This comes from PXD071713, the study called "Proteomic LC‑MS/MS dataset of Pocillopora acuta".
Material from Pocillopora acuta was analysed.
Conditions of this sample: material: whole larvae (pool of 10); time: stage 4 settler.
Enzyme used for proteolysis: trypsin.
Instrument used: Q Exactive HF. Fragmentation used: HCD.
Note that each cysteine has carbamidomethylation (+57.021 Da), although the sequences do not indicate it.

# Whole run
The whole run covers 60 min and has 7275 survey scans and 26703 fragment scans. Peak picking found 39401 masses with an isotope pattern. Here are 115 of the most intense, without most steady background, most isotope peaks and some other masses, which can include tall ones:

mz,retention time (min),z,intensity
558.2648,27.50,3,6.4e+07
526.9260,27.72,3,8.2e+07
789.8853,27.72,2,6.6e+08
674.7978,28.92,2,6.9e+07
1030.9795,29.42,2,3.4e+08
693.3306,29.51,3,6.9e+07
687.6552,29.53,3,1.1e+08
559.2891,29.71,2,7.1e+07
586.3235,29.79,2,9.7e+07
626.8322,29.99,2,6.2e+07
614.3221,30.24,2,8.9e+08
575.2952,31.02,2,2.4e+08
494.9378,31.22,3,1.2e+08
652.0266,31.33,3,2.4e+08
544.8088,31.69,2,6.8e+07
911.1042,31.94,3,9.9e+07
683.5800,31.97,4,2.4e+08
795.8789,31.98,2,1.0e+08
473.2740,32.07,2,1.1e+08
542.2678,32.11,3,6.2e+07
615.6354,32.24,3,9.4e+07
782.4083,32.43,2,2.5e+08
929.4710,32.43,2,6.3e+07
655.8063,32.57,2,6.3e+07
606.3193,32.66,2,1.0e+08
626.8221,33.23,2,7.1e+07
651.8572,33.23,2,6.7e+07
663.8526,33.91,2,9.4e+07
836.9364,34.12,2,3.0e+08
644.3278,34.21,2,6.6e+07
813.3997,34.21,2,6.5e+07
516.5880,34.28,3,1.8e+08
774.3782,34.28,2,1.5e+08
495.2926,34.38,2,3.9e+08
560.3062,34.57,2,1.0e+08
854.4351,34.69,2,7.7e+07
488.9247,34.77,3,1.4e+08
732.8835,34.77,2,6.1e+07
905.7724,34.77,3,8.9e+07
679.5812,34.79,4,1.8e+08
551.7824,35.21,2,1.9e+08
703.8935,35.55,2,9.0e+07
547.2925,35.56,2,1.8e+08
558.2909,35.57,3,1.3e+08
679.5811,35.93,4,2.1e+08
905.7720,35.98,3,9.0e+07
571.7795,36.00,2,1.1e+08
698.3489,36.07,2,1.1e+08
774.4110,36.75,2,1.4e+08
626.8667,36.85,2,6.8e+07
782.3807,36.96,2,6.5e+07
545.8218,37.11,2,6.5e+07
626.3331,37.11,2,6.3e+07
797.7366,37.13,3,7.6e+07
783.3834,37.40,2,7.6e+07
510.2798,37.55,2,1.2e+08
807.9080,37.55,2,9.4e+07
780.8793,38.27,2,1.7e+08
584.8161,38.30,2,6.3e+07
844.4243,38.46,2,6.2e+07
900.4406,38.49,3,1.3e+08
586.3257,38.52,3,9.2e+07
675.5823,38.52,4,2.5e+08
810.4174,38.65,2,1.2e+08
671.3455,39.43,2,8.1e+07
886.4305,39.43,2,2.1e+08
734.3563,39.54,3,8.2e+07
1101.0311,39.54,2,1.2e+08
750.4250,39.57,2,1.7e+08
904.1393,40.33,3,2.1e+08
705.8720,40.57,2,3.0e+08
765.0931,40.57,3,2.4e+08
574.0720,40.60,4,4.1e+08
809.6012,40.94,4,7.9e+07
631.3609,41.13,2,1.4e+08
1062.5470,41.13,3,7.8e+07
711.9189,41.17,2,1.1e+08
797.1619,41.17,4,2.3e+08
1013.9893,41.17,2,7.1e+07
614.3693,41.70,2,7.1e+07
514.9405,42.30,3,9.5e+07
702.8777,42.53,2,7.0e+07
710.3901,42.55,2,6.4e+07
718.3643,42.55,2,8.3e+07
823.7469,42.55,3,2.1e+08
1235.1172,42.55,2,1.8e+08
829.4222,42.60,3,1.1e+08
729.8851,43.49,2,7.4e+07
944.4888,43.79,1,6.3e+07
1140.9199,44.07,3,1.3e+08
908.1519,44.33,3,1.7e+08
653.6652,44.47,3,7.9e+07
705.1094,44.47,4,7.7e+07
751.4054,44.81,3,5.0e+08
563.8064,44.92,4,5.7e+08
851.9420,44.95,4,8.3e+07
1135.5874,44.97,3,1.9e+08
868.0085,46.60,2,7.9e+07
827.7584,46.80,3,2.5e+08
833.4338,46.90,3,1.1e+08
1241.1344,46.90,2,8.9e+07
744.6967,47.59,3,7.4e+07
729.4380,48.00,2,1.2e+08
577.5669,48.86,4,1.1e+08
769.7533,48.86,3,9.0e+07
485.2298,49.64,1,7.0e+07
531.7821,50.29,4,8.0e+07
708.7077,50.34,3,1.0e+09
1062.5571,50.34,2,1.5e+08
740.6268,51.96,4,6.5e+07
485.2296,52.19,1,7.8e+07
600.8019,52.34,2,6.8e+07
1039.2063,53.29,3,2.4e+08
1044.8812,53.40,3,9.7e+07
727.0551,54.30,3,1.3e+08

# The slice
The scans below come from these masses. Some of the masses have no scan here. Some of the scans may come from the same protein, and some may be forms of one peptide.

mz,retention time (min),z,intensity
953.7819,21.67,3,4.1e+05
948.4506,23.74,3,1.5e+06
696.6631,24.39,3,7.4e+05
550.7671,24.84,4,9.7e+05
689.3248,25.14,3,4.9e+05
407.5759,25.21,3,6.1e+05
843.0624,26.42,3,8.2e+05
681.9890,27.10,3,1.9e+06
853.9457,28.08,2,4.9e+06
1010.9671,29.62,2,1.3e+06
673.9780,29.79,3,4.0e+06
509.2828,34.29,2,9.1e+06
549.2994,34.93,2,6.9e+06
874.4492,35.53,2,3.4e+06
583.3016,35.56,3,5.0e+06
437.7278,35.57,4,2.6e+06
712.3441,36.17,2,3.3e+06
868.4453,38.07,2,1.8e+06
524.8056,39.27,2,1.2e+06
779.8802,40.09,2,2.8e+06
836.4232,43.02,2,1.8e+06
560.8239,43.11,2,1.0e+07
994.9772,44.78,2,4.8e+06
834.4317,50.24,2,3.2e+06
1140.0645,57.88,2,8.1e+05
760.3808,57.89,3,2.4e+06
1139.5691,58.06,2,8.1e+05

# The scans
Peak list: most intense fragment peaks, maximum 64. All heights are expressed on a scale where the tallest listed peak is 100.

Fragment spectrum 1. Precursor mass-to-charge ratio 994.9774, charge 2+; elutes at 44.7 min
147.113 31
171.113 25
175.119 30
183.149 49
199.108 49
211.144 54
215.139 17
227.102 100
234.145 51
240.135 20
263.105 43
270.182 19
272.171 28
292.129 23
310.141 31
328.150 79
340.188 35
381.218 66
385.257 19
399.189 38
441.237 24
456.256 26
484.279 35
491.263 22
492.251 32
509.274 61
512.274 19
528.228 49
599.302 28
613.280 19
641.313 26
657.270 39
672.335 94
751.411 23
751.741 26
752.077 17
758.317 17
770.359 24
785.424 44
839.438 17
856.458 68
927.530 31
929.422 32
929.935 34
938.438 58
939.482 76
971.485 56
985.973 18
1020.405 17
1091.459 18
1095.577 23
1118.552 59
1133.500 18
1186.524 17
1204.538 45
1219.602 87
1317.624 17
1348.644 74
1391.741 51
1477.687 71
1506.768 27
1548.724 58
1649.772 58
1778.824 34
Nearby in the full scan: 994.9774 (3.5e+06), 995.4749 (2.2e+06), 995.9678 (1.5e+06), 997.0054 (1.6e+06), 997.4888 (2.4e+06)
Peak identities: -
Ranked matches: no peptide assigned

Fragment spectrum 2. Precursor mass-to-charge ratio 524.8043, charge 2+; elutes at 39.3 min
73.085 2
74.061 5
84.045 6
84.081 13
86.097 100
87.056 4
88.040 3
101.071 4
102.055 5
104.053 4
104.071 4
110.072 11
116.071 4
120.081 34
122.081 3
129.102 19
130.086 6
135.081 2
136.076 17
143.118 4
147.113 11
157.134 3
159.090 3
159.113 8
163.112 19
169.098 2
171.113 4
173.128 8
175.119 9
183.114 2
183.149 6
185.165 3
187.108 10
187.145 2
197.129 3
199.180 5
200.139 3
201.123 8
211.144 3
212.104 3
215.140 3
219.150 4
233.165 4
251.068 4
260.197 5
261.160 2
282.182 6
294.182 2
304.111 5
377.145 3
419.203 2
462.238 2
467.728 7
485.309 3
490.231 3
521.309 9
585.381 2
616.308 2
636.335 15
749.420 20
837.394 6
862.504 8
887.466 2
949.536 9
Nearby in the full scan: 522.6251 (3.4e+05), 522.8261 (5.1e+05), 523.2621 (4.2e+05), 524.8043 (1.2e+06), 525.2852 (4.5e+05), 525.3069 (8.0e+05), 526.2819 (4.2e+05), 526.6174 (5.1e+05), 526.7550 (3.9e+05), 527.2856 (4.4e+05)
Peak identities: 84.081 [imm K-17]; 86.097 [imm L/I]; 88.040 [imm D]; 120.081 [imm F]; 129.102 [y1-18]; 130.086 [y1-17]; 147.113 [y1]; 159.113 [a2]; 169.098 [b2-18]; 173.128 [internal SI-28]; 183.114 [internal SI-18]; 187.108 [b2]; 201.123 [internal SI]; 260.197 [y2]; 261.160 [y5^2]; 282.182 [b3-18]; 377.145 [internal DGGF]; 521.309 [y5]; 636.335 [y6]; 749.420 [y7]; 862.504 [y8]; 949.536 [y9]
Ranked matches:
- VSILDGGFLK, probability 0.99
Source protein: Rhodanese domain-containing protein (pdam_00003694, A0A3M6UEM0, Pocillopora damicornis)

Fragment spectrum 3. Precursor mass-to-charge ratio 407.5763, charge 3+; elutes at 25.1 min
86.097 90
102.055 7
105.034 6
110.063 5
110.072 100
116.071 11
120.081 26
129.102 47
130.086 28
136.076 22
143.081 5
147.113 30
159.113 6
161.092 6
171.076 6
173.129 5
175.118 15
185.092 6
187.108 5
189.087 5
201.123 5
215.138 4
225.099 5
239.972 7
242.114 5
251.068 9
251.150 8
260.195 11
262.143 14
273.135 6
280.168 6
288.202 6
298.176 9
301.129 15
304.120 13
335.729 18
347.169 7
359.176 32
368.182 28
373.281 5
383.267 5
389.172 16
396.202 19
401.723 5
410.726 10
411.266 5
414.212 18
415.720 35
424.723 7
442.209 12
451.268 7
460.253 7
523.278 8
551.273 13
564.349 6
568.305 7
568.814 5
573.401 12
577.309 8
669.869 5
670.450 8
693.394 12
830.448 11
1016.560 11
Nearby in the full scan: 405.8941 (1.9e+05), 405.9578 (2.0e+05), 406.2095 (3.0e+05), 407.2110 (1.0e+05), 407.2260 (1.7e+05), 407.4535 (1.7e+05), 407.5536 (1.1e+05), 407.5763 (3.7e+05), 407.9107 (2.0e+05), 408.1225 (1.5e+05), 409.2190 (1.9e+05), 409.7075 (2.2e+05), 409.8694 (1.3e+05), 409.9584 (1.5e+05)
Peak identities: 86.097 [imm L/I]; 110.072 [imm H]; 129.102 [y1-18]; 130.086 [y1-17]; 136.076 [imm Y]; 147.113 [y1]; 173.129 [internal SI-28]; 185.092 [internal PS]; 201.123 [internal SI]; 251.150 [internal LH]; 260.195 [y2]; 273.135 [a2]; 280.168 [internal PSI-18]; 298.176 [internal PSI]; 301.129 [b2]; 335.729 [y6^2]; 359.176 [b6-18^2]; 368.182 [b6^2]; 373.281 [y3]; 396.202 [b3-18]; 414.212 [b3]; 415.720 [b7-18^2]; 424.723 [b7^2]; 523.278 [a4]; 551.273 [b4]; 573.401 [y5]; 670.450 [y6]
Ranked matches:
- HYLHPSIILK, probability 0.99
Source protein: beta-N-acetylhexosaminidase (pdam_00003199, A0A3M6UAV3, Pocillopora damicornis)

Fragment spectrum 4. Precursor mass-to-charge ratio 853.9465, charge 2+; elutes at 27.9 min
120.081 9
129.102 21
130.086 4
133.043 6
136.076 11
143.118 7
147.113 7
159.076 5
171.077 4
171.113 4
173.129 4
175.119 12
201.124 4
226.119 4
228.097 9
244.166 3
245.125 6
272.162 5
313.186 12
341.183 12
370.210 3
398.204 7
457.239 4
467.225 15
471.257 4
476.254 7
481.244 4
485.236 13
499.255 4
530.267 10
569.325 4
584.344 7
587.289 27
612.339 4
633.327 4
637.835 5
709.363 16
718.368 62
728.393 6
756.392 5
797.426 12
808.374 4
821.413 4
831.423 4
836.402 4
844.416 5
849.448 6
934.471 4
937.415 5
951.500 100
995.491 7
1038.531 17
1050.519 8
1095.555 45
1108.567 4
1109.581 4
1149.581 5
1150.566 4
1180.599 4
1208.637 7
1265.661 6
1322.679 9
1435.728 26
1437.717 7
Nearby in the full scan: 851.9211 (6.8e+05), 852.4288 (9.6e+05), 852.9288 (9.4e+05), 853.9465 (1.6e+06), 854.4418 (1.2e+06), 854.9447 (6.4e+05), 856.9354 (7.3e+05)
Peak identities: 143.118 [internal GL-28]; 159.076 [b2]; 171.077 [internal P[+15.9949]G]; 171.113 [internal GL]; 175.119 [y1]; 228.097 [internal P[+15.9949]GG]; 244.166 [a3]; 272.162 [b3]; 341.183 [internal GLP[+15.9949]G]; 398.204 [internal P[+15.9949]GGLG]; 471.257 [a6]; 476.254 [y10^2]; 481.244 [b6-18]; 485.236 [internal P[+15.9949]GGLGS]; 499.255 [b6]; 530.267 [y5]; 584.344 [a7]; 587.289 [y6]; 612.339 [b7]; 633.327 [y14^2]; 709.363 [y16-18^2]; 718.368 [y16^2]; 728.393 [a9]; 756.392 [b9]; 797.426 [y8]; 934.471 [y10-17]; 951.500 [y10]; 1038.531 [y11]; 1095.555 [y12]; 1208.637 [y13]; 1265.661 [y14]; 1322.679 [y15]; 1435.728 [y16]
Ranked matches:
- TGLP[+15.9949]GGLGSPGPIGPSGNR, probability 0.90
Source protein: Uncharacterized protein (PMEA_00014103, A0AAU9WZH1, Pocillopora meandrina)

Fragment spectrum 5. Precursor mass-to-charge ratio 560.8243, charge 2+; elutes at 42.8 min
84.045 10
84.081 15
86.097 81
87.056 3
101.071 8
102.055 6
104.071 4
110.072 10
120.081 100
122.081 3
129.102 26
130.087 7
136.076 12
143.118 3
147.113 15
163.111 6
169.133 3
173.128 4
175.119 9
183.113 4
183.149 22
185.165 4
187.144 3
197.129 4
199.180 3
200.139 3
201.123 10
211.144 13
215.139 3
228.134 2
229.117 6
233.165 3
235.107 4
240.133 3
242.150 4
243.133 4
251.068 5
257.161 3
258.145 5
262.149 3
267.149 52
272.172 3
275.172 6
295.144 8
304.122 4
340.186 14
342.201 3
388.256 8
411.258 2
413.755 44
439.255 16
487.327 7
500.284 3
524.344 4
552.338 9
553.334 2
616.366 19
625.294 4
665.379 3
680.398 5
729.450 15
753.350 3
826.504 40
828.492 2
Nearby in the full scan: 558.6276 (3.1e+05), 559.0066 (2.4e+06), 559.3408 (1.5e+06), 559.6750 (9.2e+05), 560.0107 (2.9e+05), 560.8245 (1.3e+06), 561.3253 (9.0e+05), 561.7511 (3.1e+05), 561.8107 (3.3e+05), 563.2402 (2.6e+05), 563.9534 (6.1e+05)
Peak identities: 84.045 [imm E-18]; 84.081 [imm K-17]; 86.097 [imm L/I]; 101.071 [imm Q]; 102.055 [imm E]; 120.081 [imm F]; 129.102 [y1-18]; 130.087 [y1-17]; 147.113 [y1]; 183.149 [internal PL-28]; 201.123 [internal EV-28]; 211.144 [internal PL]; 215.139 [internal LE-28]; 229.117 [internal EV]; 242.150 [internal LQ]; 243.133 [internal LE]; 257.161 [y2-18]; 258.145 [y2-17]; 267.149 [a2]; 275.172 [y2]; 295.144 [b2]; 340.186 [internal PLE]; 342.201 [internal LEV]; 388.256 [y3]; 413.755 [y7^2]; 439.255 [internal PLEV]; 487.327 [y4]; 552.338 [internal PLEVL]; 616.366 [y5]; 680.398 [internal PLEVLQ]; 729.450 [y6]; 826.504 [y7]
Ranked matches:
- FFPLEVLQK, probability 0.99
Source protein: HP domain-containing protein (pdam_00016419, A0A3M6TC39, Pocillopora damicornis)

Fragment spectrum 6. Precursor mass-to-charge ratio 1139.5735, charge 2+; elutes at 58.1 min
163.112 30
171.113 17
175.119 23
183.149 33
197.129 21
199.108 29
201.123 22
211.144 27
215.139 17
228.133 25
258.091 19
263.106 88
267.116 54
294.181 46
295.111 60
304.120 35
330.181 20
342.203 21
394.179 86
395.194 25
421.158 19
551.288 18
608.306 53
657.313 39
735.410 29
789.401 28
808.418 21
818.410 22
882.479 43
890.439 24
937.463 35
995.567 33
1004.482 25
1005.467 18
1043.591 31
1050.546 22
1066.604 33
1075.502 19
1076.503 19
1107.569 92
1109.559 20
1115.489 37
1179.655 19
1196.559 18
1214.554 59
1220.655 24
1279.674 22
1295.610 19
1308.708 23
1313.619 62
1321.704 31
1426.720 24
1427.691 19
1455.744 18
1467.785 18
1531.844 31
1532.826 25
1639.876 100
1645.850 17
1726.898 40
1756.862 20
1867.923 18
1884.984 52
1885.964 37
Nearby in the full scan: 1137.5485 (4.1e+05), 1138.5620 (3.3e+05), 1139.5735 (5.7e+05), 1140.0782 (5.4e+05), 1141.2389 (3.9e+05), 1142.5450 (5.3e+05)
Peak identities: 267.116 [a2]; 295.111 [b2]; 330.181 [b3-64]; 394.179 [b3]; 735.410 [y6]; 882.479 [y7]; 995.567 [y8]; 1066.604 [y9]; 1308.708 [y11]; 1639.876 [y14]; 1726.898 [y15]; 1867.923 [y17-17]; 1884.984 [y17]
Ranked matches:
- M[+15.9949]FVGTSPSFELALFTTCLLK, probability 0.90
Source protein: Uncharacterized protein (PMEA_00001987, A0AAU9WAY9, Pocillopora meandrina)

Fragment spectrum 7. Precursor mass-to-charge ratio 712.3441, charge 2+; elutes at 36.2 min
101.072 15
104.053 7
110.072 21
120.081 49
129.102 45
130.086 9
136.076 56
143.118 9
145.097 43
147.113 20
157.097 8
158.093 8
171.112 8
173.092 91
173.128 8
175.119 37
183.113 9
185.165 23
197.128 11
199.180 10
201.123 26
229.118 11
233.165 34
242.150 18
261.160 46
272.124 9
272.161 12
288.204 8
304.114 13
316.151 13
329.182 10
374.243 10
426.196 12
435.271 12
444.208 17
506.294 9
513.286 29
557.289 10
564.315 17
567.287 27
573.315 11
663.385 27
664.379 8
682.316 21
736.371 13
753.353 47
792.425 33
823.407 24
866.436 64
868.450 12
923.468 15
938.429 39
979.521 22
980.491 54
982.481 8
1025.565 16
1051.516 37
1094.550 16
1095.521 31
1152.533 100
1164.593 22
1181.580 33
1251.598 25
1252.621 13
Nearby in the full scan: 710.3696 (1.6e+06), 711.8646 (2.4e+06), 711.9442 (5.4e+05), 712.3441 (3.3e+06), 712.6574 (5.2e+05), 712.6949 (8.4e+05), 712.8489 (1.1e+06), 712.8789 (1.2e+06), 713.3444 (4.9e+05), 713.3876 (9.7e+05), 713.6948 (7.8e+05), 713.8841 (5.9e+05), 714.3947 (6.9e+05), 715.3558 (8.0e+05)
Peak identities: 136.076 [imm Y]; 158.093 [y1-17]; 175.119 [y1]; 197.128 [b2-18]; 272.161 [b3]; 329.182 [b4]; 1095.521 [y10]; 1152.533 [y11]
Ranked matches:
- TLGGSGVDADNYVR, probability 0.30
- another sequence or form, probability 0.70
Source protein: TIR domain-containing protein (pdam_00011599, A0A3M6THW7, Pocillopora damicornis), if the peptide is right
Apparently also in the isolation window: GAISDILADTYQR/2 at m/z 711.87, with 242.150 [b3]; 444.208 [b5]; 567.287 [y4]; 682.316 [y5]; 753.353 [y6]; 866.436 [y7]; 979.521 [y8]; 1094.550 [y9]; 1181.580 [y10]

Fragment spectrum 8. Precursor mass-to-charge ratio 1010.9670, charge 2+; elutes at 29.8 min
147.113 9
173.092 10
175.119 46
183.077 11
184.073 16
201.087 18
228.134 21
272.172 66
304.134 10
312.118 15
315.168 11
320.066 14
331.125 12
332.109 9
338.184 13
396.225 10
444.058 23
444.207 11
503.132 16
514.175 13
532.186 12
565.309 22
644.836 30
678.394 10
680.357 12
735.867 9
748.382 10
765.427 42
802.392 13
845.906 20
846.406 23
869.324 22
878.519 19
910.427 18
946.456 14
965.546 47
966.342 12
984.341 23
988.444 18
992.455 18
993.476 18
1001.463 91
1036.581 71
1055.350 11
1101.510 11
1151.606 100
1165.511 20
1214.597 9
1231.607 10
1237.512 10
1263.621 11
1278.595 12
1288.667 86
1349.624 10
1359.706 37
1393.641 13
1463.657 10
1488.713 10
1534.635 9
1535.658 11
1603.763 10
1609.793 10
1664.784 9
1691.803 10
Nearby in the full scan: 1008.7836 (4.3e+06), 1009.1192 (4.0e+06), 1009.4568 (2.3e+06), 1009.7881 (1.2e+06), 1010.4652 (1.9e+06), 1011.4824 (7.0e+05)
Peak identities: 173.092 [a2]; 175.119 [y1]; 183.077 [b2-18]; 201.087 [b2]; 228.134 [internal LN]; 312.118 [b3-18]; 315.168 [internal SLN]; 332.109 [internal ESD]; 338.184 [y2]; 514.175 [b5-18]; 532.186 [b5]; 565.309 [y4]; 644.836 [y11^2]; 678.394 [y5]; 680.357 [y12^2]; 735.867 [y13-18^2]; 765.427 [y6]; 802.392 [y14^2]; 845.906 [y15^2]; 846.406 [y15^2+i]; 869.324 [b8]; 878.519 [y7]; 910.427 [y16^2]; 965.546 [y8]; 966.342 [b9-18]; 1001.463 [parent-18^2]; 1036.581 [y9]; 1151.606 [y10]; 1237.512 [b12-18]; 1288.667 [y11]; 1359.706 [y12]; 1603.763 [y14]
Ranked matches:
- EAESDEAHDASLSLNLYR as its M+1 isotope, probability 0.99
Source protein: HP domain-containing protein (pdam_00016419, A0A3M6TC39, Pocillopora damicornis)

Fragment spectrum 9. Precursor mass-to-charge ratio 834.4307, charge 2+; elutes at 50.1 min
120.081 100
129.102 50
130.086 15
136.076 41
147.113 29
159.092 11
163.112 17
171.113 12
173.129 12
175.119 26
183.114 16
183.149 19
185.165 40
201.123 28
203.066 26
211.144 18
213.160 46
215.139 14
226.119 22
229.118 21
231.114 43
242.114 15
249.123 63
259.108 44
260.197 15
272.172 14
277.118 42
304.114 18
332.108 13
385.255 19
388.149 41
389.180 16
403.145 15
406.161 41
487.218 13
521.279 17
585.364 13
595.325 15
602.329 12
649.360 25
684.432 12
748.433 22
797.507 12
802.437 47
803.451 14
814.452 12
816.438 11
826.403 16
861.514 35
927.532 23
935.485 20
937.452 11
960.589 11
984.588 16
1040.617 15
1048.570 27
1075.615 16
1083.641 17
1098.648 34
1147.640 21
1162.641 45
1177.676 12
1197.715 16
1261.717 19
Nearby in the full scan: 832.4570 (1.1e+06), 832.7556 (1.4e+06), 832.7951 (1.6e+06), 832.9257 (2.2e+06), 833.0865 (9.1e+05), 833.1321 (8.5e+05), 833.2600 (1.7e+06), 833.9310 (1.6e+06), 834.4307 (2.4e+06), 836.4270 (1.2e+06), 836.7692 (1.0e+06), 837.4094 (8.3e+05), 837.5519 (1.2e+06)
Peak identities: 120.081 [imm F]; 129.102 [y1-18]; 130.086 [y1-17]; 147.113 [y1]; 249.123 [a2]; 259.108 [b2-18]; 260.197 [y2]; 277.118 [b2]; 388.149 [b3-18]; 406.161 [b3]; 487.218 [b4-18]; 585.364 [y5-64]; 649.360 [y5]; 684.432 [y6-64]; 748.433 [y6]; 861.514 [y7]; 960.589 [y8]; 1075.615 [y9]; 1098.648 [y10-64]; 1162.641 [y10]; 1197.715 [y11-64]; 1261.717 [y11]
Ranked matches:
- EFEVSDVLVM[+15.9949]LEIK as its M+1 isotope, probability 0.99
Source protein: Uncharacterized protein (pdam_00015222, A0A3M6TAZ4, Pocillopora damicornis)

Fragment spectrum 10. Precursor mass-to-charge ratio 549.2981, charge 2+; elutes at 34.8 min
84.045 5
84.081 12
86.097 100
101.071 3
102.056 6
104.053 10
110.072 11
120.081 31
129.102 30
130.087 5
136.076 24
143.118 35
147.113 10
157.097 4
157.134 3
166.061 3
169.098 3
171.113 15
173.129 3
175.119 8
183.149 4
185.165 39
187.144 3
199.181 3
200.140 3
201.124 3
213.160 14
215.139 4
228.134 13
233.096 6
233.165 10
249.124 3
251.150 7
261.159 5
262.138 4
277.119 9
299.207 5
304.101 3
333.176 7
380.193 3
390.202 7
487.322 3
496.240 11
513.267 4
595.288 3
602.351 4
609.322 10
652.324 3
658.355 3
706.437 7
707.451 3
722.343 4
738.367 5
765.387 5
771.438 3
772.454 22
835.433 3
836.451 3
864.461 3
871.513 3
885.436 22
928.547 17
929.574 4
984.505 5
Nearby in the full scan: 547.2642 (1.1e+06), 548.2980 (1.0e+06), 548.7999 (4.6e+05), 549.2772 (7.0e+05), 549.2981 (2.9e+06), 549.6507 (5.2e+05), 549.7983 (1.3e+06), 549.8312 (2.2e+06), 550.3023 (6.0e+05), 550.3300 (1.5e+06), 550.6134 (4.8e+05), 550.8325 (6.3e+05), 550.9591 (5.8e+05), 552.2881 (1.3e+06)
Peak identities: 84.045 [imm E-18]; 84.081 [imm K-17]; 86.097 [imm L/I]; 102.056 [imm E]; 120.081 [imm F]; 129.102 [y1-18]; 130.087 [y1-17]; 136.076 [imm Y]; 147.113 [y1]; 185.165 [a2]; 213.160 [b2]; 249.124 [internal FE-28]; 262.138 [y2]; 277.119 [internal FE]; 333.176 [y3]; 390.202 [internal FEL]; 496.240 [y4]; 602.351 [b5]; 609.322 [y5]; 738.367 [y6]; 836.451 [b7]; 885.436 [y7]; 984.505 [y8]
Ranked matches:
- IVFELYADK, probability 0.99
Source protein: Exosome complex component RRP45 (PMEA_00012340, A0AAU9WU01, Pocillopora meandrina)
Apparently also in the isolation window: AVGVGIDNLIK/2 at m/z 549.83, with 171.113 [b2]; 228.134 [b3]; 487.322 [y4]; 772.454 [y7]; 928.547 [y9]

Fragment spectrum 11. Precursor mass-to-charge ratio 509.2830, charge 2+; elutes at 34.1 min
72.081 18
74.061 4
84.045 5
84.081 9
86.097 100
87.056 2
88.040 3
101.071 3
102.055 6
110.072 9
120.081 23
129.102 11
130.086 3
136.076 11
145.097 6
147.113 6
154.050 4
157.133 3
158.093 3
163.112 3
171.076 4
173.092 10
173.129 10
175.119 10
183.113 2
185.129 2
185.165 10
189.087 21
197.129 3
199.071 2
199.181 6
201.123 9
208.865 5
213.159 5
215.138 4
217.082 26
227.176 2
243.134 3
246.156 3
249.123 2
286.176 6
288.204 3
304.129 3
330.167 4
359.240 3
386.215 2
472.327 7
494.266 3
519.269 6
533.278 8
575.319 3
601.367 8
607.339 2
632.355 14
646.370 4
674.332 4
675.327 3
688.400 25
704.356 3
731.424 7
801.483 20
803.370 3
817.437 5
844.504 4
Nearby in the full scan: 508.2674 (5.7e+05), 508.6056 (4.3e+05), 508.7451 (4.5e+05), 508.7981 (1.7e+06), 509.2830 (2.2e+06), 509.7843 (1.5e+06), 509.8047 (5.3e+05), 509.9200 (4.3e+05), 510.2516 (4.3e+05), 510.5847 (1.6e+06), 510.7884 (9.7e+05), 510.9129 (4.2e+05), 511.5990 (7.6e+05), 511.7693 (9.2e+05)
Peak identities: 84.045 [imm E-18]; 86.097 [imm L/I]; 102.055 [imm E]; 157.133 [internal LA-28]; 158.093 [y1-17]; 173.129 [internal LS-28]; 175.119 [y1]; 183.113 [internal LS-18]; 185.129 [internal LA]; 189.087 [a2]; 199.071 [b2-18]; 199.181 [internal LL-28]; 201.123 [internal LS]; 215.138 [internal EL-28]; 217.082 [b2]; 227.176 [internal LL]; 243.134 [internal EL]; 246.156 [y2]; 330.167 [b3]; 359.240 [y3]; 472.327 [y4]; 601.367 [y5]; 688.400 [y6]; 801.483 [y7]
Ranked matches:
- SELSELLAR, probability 0.99
Source protein: Uncharacterized protein (pdam_00015222, A0A3M6TAZ4, Pocillopora damicornis)

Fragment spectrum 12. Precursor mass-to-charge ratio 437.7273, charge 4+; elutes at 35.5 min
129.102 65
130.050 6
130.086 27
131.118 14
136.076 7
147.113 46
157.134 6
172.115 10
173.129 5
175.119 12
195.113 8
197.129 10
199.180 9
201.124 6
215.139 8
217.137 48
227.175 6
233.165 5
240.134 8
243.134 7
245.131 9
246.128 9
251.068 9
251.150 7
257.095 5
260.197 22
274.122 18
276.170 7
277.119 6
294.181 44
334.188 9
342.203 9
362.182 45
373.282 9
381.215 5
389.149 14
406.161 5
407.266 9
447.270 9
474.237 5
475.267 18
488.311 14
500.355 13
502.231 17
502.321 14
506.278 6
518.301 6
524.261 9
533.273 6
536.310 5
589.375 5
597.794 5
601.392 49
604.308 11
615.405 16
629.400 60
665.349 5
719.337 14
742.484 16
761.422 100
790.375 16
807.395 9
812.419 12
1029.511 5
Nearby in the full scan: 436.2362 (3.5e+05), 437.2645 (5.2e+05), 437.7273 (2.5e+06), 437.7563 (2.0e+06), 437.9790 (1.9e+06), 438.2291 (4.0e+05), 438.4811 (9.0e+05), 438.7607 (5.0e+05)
Peak identities: 129.102 [y1-18]; 130.086 [y1-17]; 147.113 [y1]; 215.139 [a2]; 243.134 [b2]; 276.170 [y2-18]; 294.181 [y2]; 362.182 [b3-18]; 406.161 [internal FEE]; 407.266 [y3]; 475.267 [b4-18]; 506.278 [y8^2]; 518.301 [y4-18]; 533.273 [b9-18^2]; 536.310 [y4]; 597.794 [b10-18^2]; 604.308 [b5-18]; 665.349 [y5]; 719.337 [b6-18]; 790.375 [b7-18]; 812.419 [y6]
Ranked matches:
- ELHLEDAKFEEIFK, probability 0.99
Source protein: HP domain-containing protein (pdam_00016419, A0A3M6TC39, Pocillopora damicornis)

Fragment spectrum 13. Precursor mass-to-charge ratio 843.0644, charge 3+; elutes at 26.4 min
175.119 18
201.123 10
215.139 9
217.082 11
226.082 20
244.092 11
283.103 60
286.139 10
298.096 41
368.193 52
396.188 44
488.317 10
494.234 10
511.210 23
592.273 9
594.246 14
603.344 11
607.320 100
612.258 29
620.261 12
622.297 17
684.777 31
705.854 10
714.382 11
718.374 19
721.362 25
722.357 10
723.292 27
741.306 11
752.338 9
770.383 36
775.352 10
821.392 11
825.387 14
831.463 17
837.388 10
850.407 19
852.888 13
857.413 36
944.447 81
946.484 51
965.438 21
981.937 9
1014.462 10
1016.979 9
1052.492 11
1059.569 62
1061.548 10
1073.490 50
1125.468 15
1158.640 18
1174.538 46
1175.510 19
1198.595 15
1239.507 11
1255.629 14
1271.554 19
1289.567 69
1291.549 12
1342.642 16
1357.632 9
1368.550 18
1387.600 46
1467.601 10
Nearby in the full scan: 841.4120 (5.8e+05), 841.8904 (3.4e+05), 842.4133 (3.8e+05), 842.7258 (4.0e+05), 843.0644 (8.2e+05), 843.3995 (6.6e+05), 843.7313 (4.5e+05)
Peak identities: 286.139 [b3]; 488.317 [y4]; 494.234 [b5]; 603.344 [y5]; 620.261 [b12^2]; 622.297 [b7]; 684.777 [b13^2]; 718.374 [y6]; 721.362 [b8]; 831.463 [y7]; 850.407 [b9]; 944.447 [y16-17^2]; 946.484 [y8]; 965.438 [b10]; 1016.979 [y18^2]; 1052.492 [y19^2]; 1059.569 [y9]; 1125.468 [b11]; 1158.640 [y10]; 1239.507 [b12]; 1368.550 [b13]; 1467.601 [b14]
Ranked matches:
- LGDHAGAVEDCNEVLDLDDKNVK as its M+1 isotope, probability 0.99
Source protein: Exosome complex component RRP45 (PMEA_00012340, A0AAU9WU01, Pocillopora meandrina)

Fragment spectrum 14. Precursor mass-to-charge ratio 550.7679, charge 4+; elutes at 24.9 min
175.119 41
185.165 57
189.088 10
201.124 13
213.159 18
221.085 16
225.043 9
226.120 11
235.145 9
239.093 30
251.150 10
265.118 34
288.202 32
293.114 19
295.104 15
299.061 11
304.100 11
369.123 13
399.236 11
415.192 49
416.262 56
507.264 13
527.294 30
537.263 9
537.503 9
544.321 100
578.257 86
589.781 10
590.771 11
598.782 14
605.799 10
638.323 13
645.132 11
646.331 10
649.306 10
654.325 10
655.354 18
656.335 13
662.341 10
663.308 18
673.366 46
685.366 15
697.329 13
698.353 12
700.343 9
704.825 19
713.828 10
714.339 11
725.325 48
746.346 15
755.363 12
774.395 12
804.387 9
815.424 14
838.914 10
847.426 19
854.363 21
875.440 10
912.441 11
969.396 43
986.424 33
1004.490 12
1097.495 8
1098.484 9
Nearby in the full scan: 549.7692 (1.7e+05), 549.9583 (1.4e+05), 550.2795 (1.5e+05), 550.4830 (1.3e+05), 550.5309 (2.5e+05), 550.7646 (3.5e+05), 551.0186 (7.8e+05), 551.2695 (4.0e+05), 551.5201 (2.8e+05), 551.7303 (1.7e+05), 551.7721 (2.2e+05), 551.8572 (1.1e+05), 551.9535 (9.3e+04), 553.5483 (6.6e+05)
Peak identities: 175.119 [y1]; 265.118 [internal EY-28]; 288.202 [y2]; 293.114 [internal EY]; 399.236 [y3-17]; 415.192 [b3]; 416.262 [y3]; 527.294 [y4-17]; 544.321 [y4]; 578.257 [b4]; 589.781 [b9-18^2]; 598.782 [b9^2]; 655.354 [y5-18]; 656.335 [y5-17]; 663.308 [b10^2]; 673.366 [y5]; 697.329 [a5]; 704.825 [b11-18^2]; 713.828 [b11^2]; 725.325 [b5]; 854.363 [b6]; 969.396 [b7]; 1004.490 [y8]; 1097.495 [b8]
Ranked matches:
- REEYFEDKVETTEQQIR, probability 0.99
Source protein: Uncharacterized protein (pdam_00015222, A0A3M6TAZ4, Pocillopora damicornis)

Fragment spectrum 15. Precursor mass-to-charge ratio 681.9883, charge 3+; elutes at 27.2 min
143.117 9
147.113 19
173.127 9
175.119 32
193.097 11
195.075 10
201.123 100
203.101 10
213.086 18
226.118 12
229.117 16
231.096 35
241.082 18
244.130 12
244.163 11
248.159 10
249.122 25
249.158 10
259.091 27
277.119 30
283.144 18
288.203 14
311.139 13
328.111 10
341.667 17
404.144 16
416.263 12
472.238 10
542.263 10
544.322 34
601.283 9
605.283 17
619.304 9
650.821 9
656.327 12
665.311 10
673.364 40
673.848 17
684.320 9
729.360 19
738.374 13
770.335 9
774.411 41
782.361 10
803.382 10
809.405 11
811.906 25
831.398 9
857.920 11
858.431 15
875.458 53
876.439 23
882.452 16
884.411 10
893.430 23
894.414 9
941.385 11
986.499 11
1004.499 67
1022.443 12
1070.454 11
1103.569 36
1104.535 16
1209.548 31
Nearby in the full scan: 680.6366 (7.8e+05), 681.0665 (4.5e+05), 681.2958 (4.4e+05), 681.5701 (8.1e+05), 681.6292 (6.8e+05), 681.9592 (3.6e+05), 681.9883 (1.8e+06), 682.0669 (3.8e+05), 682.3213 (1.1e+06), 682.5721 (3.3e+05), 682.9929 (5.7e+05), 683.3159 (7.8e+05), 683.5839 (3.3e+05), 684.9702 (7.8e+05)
Relative to scan 14, the neutral mass is about 156.10 Da lighter. Shared peaks include scan 14's y1, y2, y3, y4, y5 and y8. Moved by the same mass: scan 14's b3 to 259.091 (b2 here), b8 to 941.385 (b7 here).
Peak identities: 175.119 [y1]; 201.123 [internal VE-28]; 203.101 [internal TT]; 229.117 [internal VE]; 231.096 [a2]; 241.082 [b2-18]; 244.130 [internal DK]; 249.122 [internal FE-28]; 259.091 [b2]; 277.119 [internal FE]; 283.144 [internal YF-28]; 288.203 [y2]; 311.139 [internal YF]; 404.144 [b3-18]; 416.263 [y3]; 472.238 [internal EDKV]; 544.322 [y4]; 673.364 [y5]; 673.848 [y11^2]; 729.360 [y12-18^2]; 738.374 [y12^2]; 774.411 [y6]; 803.382 [y13-17^2]; 811.906 [y13^2]; 858.431 [y7-17]; 875.458 [y7]; 893.430 [y14^2]; 941.385 [b7]; 986.499 [y8-18]; 1004.499 [y8]; 1022.443 [b8-18]; 1103.569 [y9]
Ranked matches:
- EEYFEDKVETTEQQIR, probability 0.99
Source protein: Uncharacterized protein (pdam_00015222, A0A3M6TAZ4, Pocillopora damicornis)

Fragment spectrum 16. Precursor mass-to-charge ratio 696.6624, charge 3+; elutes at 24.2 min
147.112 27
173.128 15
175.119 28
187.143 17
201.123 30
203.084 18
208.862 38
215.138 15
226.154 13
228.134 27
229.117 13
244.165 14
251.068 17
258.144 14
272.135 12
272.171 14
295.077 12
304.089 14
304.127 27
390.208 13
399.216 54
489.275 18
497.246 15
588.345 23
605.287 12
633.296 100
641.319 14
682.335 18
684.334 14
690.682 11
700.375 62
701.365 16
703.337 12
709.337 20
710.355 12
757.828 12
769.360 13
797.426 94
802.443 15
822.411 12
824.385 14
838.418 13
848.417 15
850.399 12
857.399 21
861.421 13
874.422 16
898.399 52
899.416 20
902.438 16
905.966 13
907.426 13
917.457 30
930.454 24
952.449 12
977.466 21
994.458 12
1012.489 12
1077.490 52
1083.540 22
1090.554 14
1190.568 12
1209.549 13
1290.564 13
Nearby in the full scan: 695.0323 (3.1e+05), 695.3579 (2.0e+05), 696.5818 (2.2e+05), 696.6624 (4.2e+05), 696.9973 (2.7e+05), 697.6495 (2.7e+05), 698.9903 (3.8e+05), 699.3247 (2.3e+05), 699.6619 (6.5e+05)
Peak identities: 175.119 [y1]; 272.135 [b2]; 390.208 [y3]; 489.275 [y4]; 497.246 [b5]; 588.345 [y5]; 769.360 [b8]; 802.443 [y7]; 898.399 [b9]; 917.457 [y8]; 994.458 [b10-17]; 1077.490 [y9]; 1190.568 [y10]
Ranked matches:
- RDPGATGNEICDDVVVNTR, probability 0.99
Source protein: Uncharacterized protein (pdam_00025219, A0A3M6U7I4, Pocillopora damicornis)

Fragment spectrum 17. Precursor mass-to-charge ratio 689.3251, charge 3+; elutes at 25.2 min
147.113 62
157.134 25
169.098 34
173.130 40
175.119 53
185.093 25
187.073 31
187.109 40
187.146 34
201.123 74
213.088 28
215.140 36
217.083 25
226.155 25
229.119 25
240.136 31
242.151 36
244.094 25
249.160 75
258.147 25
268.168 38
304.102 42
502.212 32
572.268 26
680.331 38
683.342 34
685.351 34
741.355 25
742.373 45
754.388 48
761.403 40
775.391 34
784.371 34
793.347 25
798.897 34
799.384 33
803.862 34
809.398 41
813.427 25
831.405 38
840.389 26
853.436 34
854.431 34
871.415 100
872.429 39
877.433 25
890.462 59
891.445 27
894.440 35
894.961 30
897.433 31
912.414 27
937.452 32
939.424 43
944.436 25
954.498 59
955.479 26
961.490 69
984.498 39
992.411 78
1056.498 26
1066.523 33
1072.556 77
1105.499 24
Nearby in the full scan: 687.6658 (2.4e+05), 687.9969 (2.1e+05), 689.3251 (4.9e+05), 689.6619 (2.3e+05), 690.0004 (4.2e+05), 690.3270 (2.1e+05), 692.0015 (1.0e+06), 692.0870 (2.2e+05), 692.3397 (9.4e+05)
Peak identities: 175.119 [y1]; 890.462 [y7]; 961.490 [y8]; 992.411 [b9]; 1105.499 [b10]
Ranked matches:
- [-17.0265]-QQGHQATEEIAEESEKIR, probability 0.45
- another sequence or form, probability 0.55
Source protein: Uncharacterized protein (pdam_00015222, A0A3M6TAZ4, Pocillopora damicornis), if the peptide is right

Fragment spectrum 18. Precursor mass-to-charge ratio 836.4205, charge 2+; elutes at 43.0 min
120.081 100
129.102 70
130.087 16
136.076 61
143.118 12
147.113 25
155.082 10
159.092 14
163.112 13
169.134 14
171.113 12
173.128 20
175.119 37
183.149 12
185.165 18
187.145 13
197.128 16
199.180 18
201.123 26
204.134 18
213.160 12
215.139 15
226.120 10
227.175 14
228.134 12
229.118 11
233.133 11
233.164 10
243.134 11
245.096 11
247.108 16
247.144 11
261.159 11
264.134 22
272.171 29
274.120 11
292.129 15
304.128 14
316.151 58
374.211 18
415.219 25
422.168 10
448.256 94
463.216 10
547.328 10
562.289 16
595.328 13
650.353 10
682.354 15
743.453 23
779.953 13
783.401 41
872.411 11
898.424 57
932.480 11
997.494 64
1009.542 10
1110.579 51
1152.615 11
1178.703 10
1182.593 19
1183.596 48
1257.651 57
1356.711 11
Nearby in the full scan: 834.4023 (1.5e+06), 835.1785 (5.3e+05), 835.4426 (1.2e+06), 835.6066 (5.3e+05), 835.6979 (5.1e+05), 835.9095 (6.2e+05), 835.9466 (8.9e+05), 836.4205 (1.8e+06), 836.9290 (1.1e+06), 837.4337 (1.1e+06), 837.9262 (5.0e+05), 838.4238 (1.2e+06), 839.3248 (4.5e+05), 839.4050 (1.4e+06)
Peak identities: 120.081 [imm F]; 129.102 [y1-18]; 130.087 [y1-17]; 136.076 [imm Y]; 147.113 [y1]; 159.092 [imm W]; 204.134 [y2]; 264.134 [a2]; 274.120 [b2-18]; 292.129 [b2]; 422.168 [b3-17]; 448.256 [y4]; 547.328 [y5]; 743.453 [y7]
Ranked matches:
- QYFSSWEPVVPFGK as its M+1 isotope, probability 0.75
- another sequence or form, probability 0.25
Source protein: HP domain-containing protein (pdam_00016419, A0A3M6TC39, Pocillopora damicornis), if the peptide is right

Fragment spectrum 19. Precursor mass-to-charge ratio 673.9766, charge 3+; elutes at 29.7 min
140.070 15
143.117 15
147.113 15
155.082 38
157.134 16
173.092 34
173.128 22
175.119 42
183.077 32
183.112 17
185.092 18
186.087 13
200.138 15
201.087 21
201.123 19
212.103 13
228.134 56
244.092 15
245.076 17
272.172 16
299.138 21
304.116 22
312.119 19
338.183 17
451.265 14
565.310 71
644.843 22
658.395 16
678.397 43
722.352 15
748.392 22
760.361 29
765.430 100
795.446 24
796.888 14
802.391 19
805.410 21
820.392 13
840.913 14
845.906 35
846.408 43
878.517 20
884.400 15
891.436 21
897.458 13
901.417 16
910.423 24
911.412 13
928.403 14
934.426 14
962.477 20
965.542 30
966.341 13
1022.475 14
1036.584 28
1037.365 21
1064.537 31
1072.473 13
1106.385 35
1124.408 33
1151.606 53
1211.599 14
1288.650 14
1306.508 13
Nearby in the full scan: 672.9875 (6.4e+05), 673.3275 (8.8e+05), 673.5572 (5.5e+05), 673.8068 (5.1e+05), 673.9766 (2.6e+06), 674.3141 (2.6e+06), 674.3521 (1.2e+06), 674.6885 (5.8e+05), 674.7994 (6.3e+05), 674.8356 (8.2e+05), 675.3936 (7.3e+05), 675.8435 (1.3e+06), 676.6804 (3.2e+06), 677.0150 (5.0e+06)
Peak identities: 173.092 [a2]; 173.128 [internal SL-28]; 175.119 [y1]; 183.077 [b2-18]; 183.112 [internal SL-18]; 200.138 [internal LN-28]; 201.087 [b2]; 201.123 [internal SL]; 228.134 [internal LN]; 245.076 [internal DE]; 312.119 [b3-18]; 338.183 [y2]; 451.265 [y3]; 565.310 [y4]; 644.843 [y11^2]; 678.397 [y5]; 748.392 [y6-17]; 765.430 [y6]; 802.391 [y14^2]; 845.906 [y15^2]; 846.408 [y15^2+i]; 878.517 [y7]; 901.417 [y16-18^2]; 910.423 [y16^2]; 965.542 [y8]; 966.341 [b9-18]; 1036.584 [y9]; 1037.365 [b10-18]; 1124.408 [b11-18]; 1151.606 [y10]; 1288.650 [y11]
Ranked matches:
- EAESDEAHDASLSLNLYR, probability 0.90
Source protein: HP domain-containing protein (pdam_00016419, A0A3M6TC39, Pocillopora damicornis)

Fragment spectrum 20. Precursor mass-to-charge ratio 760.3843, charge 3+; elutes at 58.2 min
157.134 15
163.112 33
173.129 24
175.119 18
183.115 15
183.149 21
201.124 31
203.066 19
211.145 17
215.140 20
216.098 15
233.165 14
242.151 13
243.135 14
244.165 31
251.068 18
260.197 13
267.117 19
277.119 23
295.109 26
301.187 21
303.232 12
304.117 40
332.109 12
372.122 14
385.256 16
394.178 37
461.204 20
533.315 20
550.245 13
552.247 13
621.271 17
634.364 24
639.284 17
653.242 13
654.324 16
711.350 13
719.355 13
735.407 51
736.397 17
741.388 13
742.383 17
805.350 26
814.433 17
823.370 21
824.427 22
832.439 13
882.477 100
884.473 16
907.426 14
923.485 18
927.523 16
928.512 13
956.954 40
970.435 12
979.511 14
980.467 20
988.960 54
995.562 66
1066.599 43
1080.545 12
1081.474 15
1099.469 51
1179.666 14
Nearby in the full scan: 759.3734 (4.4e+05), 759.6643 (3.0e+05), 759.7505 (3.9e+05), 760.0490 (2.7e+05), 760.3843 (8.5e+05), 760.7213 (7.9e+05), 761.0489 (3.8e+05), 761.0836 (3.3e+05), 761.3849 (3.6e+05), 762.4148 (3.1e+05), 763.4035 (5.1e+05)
Peak identities: 215.140 [internal EL-28]; 243.135 [internal EL]; 260.197 [y2]; 267.117 [a2]; 277.119 [internal FE]; 295.109 [b2]; 394.178 [b3]; 461.204 [internal PSFE]; 533.315 [y4]; 552.247 [b5]; 621.271 [b6-18]; 634.364 [y5]; 639.284 [b6]; 735.407 [y6]; 805.350 [b8-18]; 823.370 [b8]; 882.477 [y7]; 970.435 [b9]; 995.562 [y8]; 1066.599 [y9]; 1081.474 [b10-18]; 1099.469 [b10]; 1179.666 [y10]
Ranked matches:
- M[+15.9949]FVGTSPSFELALFTTCLLK as its M+1 isotope, probability 0.99
Source protein: Uncharacterized protein (PMEA_00001987, A0AAU9WAY9, Pocillopora meandrina)

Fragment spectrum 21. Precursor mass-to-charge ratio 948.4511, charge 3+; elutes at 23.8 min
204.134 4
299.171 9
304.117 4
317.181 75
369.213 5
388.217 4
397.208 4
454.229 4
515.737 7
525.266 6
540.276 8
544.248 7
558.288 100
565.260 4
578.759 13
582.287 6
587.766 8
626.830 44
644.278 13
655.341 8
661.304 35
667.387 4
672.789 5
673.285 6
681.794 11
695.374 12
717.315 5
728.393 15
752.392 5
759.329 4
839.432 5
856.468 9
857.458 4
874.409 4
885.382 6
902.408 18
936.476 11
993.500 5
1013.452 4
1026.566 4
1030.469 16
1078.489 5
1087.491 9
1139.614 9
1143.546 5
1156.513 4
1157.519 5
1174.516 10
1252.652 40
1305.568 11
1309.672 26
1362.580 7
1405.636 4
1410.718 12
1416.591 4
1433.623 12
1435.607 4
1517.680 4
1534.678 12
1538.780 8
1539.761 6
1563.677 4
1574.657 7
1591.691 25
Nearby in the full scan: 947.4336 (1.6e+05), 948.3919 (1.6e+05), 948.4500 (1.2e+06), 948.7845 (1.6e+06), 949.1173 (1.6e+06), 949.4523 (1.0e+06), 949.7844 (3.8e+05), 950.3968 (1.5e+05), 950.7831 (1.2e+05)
Peak identities: 204.134 [y2]; 299.171 [y3-18]; 317.181 [y3]; 388.217 [y4]; 397.208 [internal P[+15.9949]P[+15.9949]GI]; 515.737 [b10^2]; 525.266 [internal P[+15.9949]P[+15.9949]GIQ]; 544.248 [b11^2]; 558.288 [y6]; 578.759 [b12-18^2]; 582.287 [internal P[+15.9949]P[+15.9949]GIQG]; 587.766 [b12^2]; 626.830 [y13^2]; 644.278 [b6-17]; 655.341 [y14^2]; 661.304 [b6]; 672.789 [b14-18^2]; 673.285 [b14-17^2]; 681.794 [b14^2]; 717.315 [b15^2]; 728.393 [y8]; 759.329 [b16-17^2]; 839.432 [y9-17]; 885.382 [b9-17]; 902.408 [b9]; 1013.452 [b10-17]; 1026.566 [y11]; 1030.469 [b10]; 1087.491 [b11]; 1139.614 [y12]; 1156.513 [b12-18]; 1157.519 [b12-18+i]; 1174.516 [b12]; 1252.652 [y13]; 1305.568 [b13]; 1309.672 [y14]; 1362.580 [b14]; 1410.718 [y15]; 1416.591 [b15-17]; 1433.623 [b15]; 1534.678 [b16]; 1538.780 [y17]; 1574.657 [b17-17]; 1591.691 [b17]
Ranked matches:
- QGFRGDP[+15.9949]GAQGSMGATGP[+15.9949]P[+15.9949]GIQGLP[+15.9949]GAP[+15.9949]GK, probability 0.70
- another sequence or form, probability 0.30
Source protein: Uncharacterized protein (PMEA_00014103, A0AAU9WZH1, Pocillopora meandrina), if the peptide is right

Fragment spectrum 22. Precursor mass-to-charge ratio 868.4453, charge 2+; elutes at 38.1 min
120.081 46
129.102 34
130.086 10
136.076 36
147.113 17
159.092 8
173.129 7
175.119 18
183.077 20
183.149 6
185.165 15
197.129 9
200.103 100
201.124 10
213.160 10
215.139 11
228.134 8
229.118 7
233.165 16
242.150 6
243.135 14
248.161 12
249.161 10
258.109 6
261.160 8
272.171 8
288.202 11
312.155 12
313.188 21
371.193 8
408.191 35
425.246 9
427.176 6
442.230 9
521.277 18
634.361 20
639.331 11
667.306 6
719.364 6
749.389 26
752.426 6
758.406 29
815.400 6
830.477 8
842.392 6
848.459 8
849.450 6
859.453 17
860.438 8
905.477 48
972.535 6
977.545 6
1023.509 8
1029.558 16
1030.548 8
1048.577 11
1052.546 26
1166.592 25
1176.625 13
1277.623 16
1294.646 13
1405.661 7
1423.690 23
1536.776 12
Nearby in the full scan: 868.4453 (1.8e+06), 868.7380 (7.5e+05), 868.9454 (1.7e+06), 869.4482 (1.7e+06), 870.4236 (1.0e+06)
Peak identities: 120.081 [imm F]; 129.102 [y1-18]; 130.086 [y1-17]; 147.113 [y1]; 183.077 [b2-17]; 200.103 [b2]; 201.124 [internal DL-28]; 215.139 [internal IE-28]; 229.118 [internal DL]; 242.150 [internal QI]; 243.135 [internal IE]; 248.161 [y2]; 258.109 [internal EQ]; 313.188 [b3]; 371.193 [internal QIE]; 408.191 [y3]; 442.230 [b4]; 521.277 [y4]; 634.361 [y5]; 667.306 [b6-17]; 749.389 [y6]; 848.459 [y7]; 905.477 [y8]; 1052.546 [y9]; 1166.592 [y10]; 1277.623 [y11-17]; 1294.646 [y11]; 1423.690 [y12]; 1536.776 [y13]
Ranked matches:
- AQIEQNFGVDLLCTK, probability 0.90
Source protein: Uncharacterized protein (pdam_00025219, A0A3M6U7I4, Pocillopora damicornis)

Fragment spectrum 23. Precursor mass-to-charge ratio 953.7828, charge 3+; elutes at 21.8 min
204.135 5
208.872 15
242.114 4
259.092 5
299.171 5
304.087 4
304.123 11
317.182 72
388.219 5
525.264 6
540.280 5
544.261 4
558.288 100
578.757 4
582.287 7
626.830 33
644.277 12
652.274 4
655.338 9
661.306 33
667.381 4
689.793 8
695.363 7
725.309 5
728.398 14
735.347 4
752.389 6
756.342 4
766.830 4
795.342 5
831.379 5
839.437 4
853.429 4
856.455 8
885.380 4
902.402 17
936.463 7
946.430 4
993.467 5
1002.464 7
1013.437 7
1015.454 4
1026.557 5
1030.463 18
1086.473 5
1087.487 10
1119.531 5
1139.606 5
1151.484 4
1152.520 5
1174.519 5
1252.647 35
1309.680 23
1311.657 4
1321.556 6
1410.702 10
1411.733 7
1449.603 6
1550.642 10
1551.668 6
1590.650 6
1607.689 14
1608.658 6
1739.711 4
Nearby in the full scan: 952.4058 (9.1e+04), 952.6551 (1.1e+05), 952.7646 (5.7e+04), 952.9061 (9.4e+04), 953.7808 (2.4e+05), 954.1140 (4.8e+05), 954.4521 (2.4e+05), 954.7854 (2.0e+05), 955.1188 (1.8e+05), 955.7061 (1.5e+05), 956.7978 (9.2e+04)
Peak identities: 204.135 [y2]; 242.114 [internal P[+15.9949]GA]; 299.171 [y3-18]; 317.182 [y3]; 388.219 [y4]; 525.264 [internal P[+15.9949]P[+15.9949]GIQ]; 558.288 [y6]; 578.757 [b12-18^2]; 582.287 [internal P[+15.9949]P[+15.9949]GIQG]; 626.830 [y13^2]; 644.277 [b6-17]; 652.274 [b13-18^2]; 655.338 [y14^2]; 661.306 [b6]; 689.793 [b14^2]; 725.309 [b15^2]; 728.398 [y8]; 756.342 [b7-18]; 766.830 [b16-18^2]; 795.342 [b17-18^2]; 831.379 [b8]; 839.437 [y9-17]; 856.455 [y9]; 885.380 [b9-17]; 902.402 [b9]; 1002.464 [b21^2]; 1013.437 [b10-17]; 1026.557 [y11]; 1030.463 [b10]; 1086.473 [b23-17^2]; 1087.487 [b11]; 1139.606 [y12]; 1174.519 [b12]; 1252.647 [y13]; 1309.680 [y14]; 1321.556 [b13]; 1410.702 [y15]; 1449.603 [b15]; 1550.642 [b16]; 1590.650 [b17-17]; 1607.689 [b17]
Ranked matches:
- QGFRGDP[+15.9949]GAQGSM[+15.9949]GATGP[+15.9949]P[+15.9949]GIQGLP[+15.9949]GAP[+15.9949]GK, probability 0.75
- another sequence or form, probability 0.25
Source protein: Uncharacterized protein (PMEA_00014103, A0AAU9WZH1, Pocillopora meandrina), if the peptide is right

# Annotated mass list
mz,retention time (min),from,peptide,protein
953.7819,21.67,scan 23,QGFRGDP[+15.9949]GAQGSM[+15.9949]GATGP[+15.9949]P[+15.9949]GIQGLP[+15.9949]GAP[+15.9949]GK (uncertain),"Uncharacterized protein (A0AAU9WZH1), if the peptide is right"
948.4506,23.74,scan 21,QGFRGDP[+15.9949]GAQGSMGATGP[+15.9949]P[+15.9949]GIQGLP[+15.9949]GAP[+15.9949]GK (uncertain),"Uncharacterized protein (A0AAU9WZH1), if the peptide is right"
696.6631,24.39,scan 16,RDPGATGNEICDDVVVNTR,Uncharacterized protein (A0A3M6U7I4)
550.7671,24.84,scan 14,REEYFEDKVETTEQQIR,Uncharacterized protein (A0A3M6TAZ4)
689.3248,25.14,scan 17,[-17.0265]-QQGHQATEEIAEESEKIR (only a guess),"Uncharacterized protein (A0A3M6TAZ4), if the peptide is right"
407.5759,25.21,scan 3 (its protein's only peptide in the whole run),HYLHPSIILK,beta-N-acetylhexosaminidase (A0A3M6UAV3) (rests on one peptide)
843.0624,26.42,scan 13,LGDHAGAVEDCNEVLDLDDKNVK as its M+1 isotope,Exosome complex component RRP45 (A0AAU9WU01)
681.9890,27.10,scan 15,EEYFEDKVETTEQQIR,Uncharacterized protein (A0A3M6TAZ4)
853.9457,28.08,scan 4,TGLP[+15.9949]GGLGSPGPIGPSGNR,Uncharacterized protein (A0AAU9WZH1)
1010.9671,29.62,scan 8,EAESDEAHDASLSLNLYR as its M+1 isotope,HP domain-containing protein (A0A3M6TC39)
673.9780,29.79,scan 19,EAESDEAHDASLSLNLYR,HP domain-containing protein (A0A3M6TC39)
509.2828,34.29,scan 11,SELSELLAR,Uncharacterized protein (A0A3M6TAZ4)
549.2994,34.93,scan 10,IVFELYADK,Exosome complex component RRP45 (A0AAU9WU01)
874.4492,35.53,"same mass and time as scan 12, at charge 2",ELHLEDAKFEEIFK,HP domain-containing protein (A0A3M6TC39)
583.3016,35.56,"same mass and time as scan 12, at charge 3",ELHLEDAKFEEIFK,HP domain-containing protein (A0A3M6TC39)
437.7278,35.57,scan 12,ELHLEDAKFEEIFK,HP domain-containing protein (A0A3M6TC39)
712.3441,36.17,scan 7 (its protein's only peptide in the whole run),TLGGSGVDADNYVR (only a guess),"TIR domain-containing protein (A0A3M6THW7), if the peptide is right (rests on one peptide)"
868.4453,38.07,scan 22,AQIEQNFGVDLLCTK,Uncharacterized protein (A0A3M6U7I4)
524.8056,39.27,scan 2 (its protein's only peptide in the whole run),VSILDGGFLK,Rhodanese domain-containing protein (A0A3M6UEM0) (rests on one peptide)
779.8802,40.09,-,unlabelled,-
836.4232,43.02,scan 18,QYFSSWEPVVPFGK as its M+1 isotope (uncertain),"HP domain-containing protein (A0A3M6TC39), if the peptide is right"
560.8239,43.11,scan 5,FFPLEVLQK,HP domain-containing protein (A0A3M6TC39)
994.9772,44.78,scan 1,unlabelled,-
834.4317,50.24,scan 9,EFEVSDVLVM[+15.9949]LEIK as its M+1 isotope,Uncharacterized protein (A0A3M6TAZ4)
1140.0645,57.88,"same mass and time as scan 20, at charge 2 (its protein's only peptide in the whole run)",M[+15.9949]FVGTSPSFELALFTTCLLK as its M+1 isotope,Uncharacterized protein (A0AAU9WAY9) (rests on one peptide)
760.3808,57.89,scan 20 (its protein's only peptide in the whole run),M[+15.9949]FVGTSPSFELALFTTCLLK as its M+1 isotope,Uncharacterized protein (A0AAU9WAY9) (rests on one peptide)
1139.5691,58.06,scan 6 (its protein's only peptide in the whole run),M[+15.9949]FVGTSPSFELALFTTCLLK,Uncharacterized protein (A0AAU9WAY9) (rests on one peptide)

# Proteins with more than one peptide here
- Scans 5, 8, 12 and 19: 3 peptides of HP domain-containing protein (pdam_00016419, A0A3M6TC39, Pocillopora damicornis). These scans cover residues 233-250, 759-767 and 782-795 of its 819 residues. Scan 18 may belong here too.
- Scans 9, 11, 14 and 15: 4 peptides of Uncharacterized protein (pdam_00015222, A0A3M6TAZ4, Pocillopora damicornis). These scans cover residues 92-105, 132-140 and 175-191 of its 241 residues. Scan 17 may belong here too.
- Scans 10 and 13: 2 peptides of Exosome complex component RRP45 (PMEA_00012340, A0AAU9WU01, Pocillopora meandrina). These scans cover residues 23-31 and 294-316 of its 858 residues.
- Scans 16 and 22: 2 peptides of Uncharacterized protein (pdam_00025219, A0A3M6U7I4, Pocillopora damicornis). These scans cover residues 87-101 and 192-210 of its 237 residues.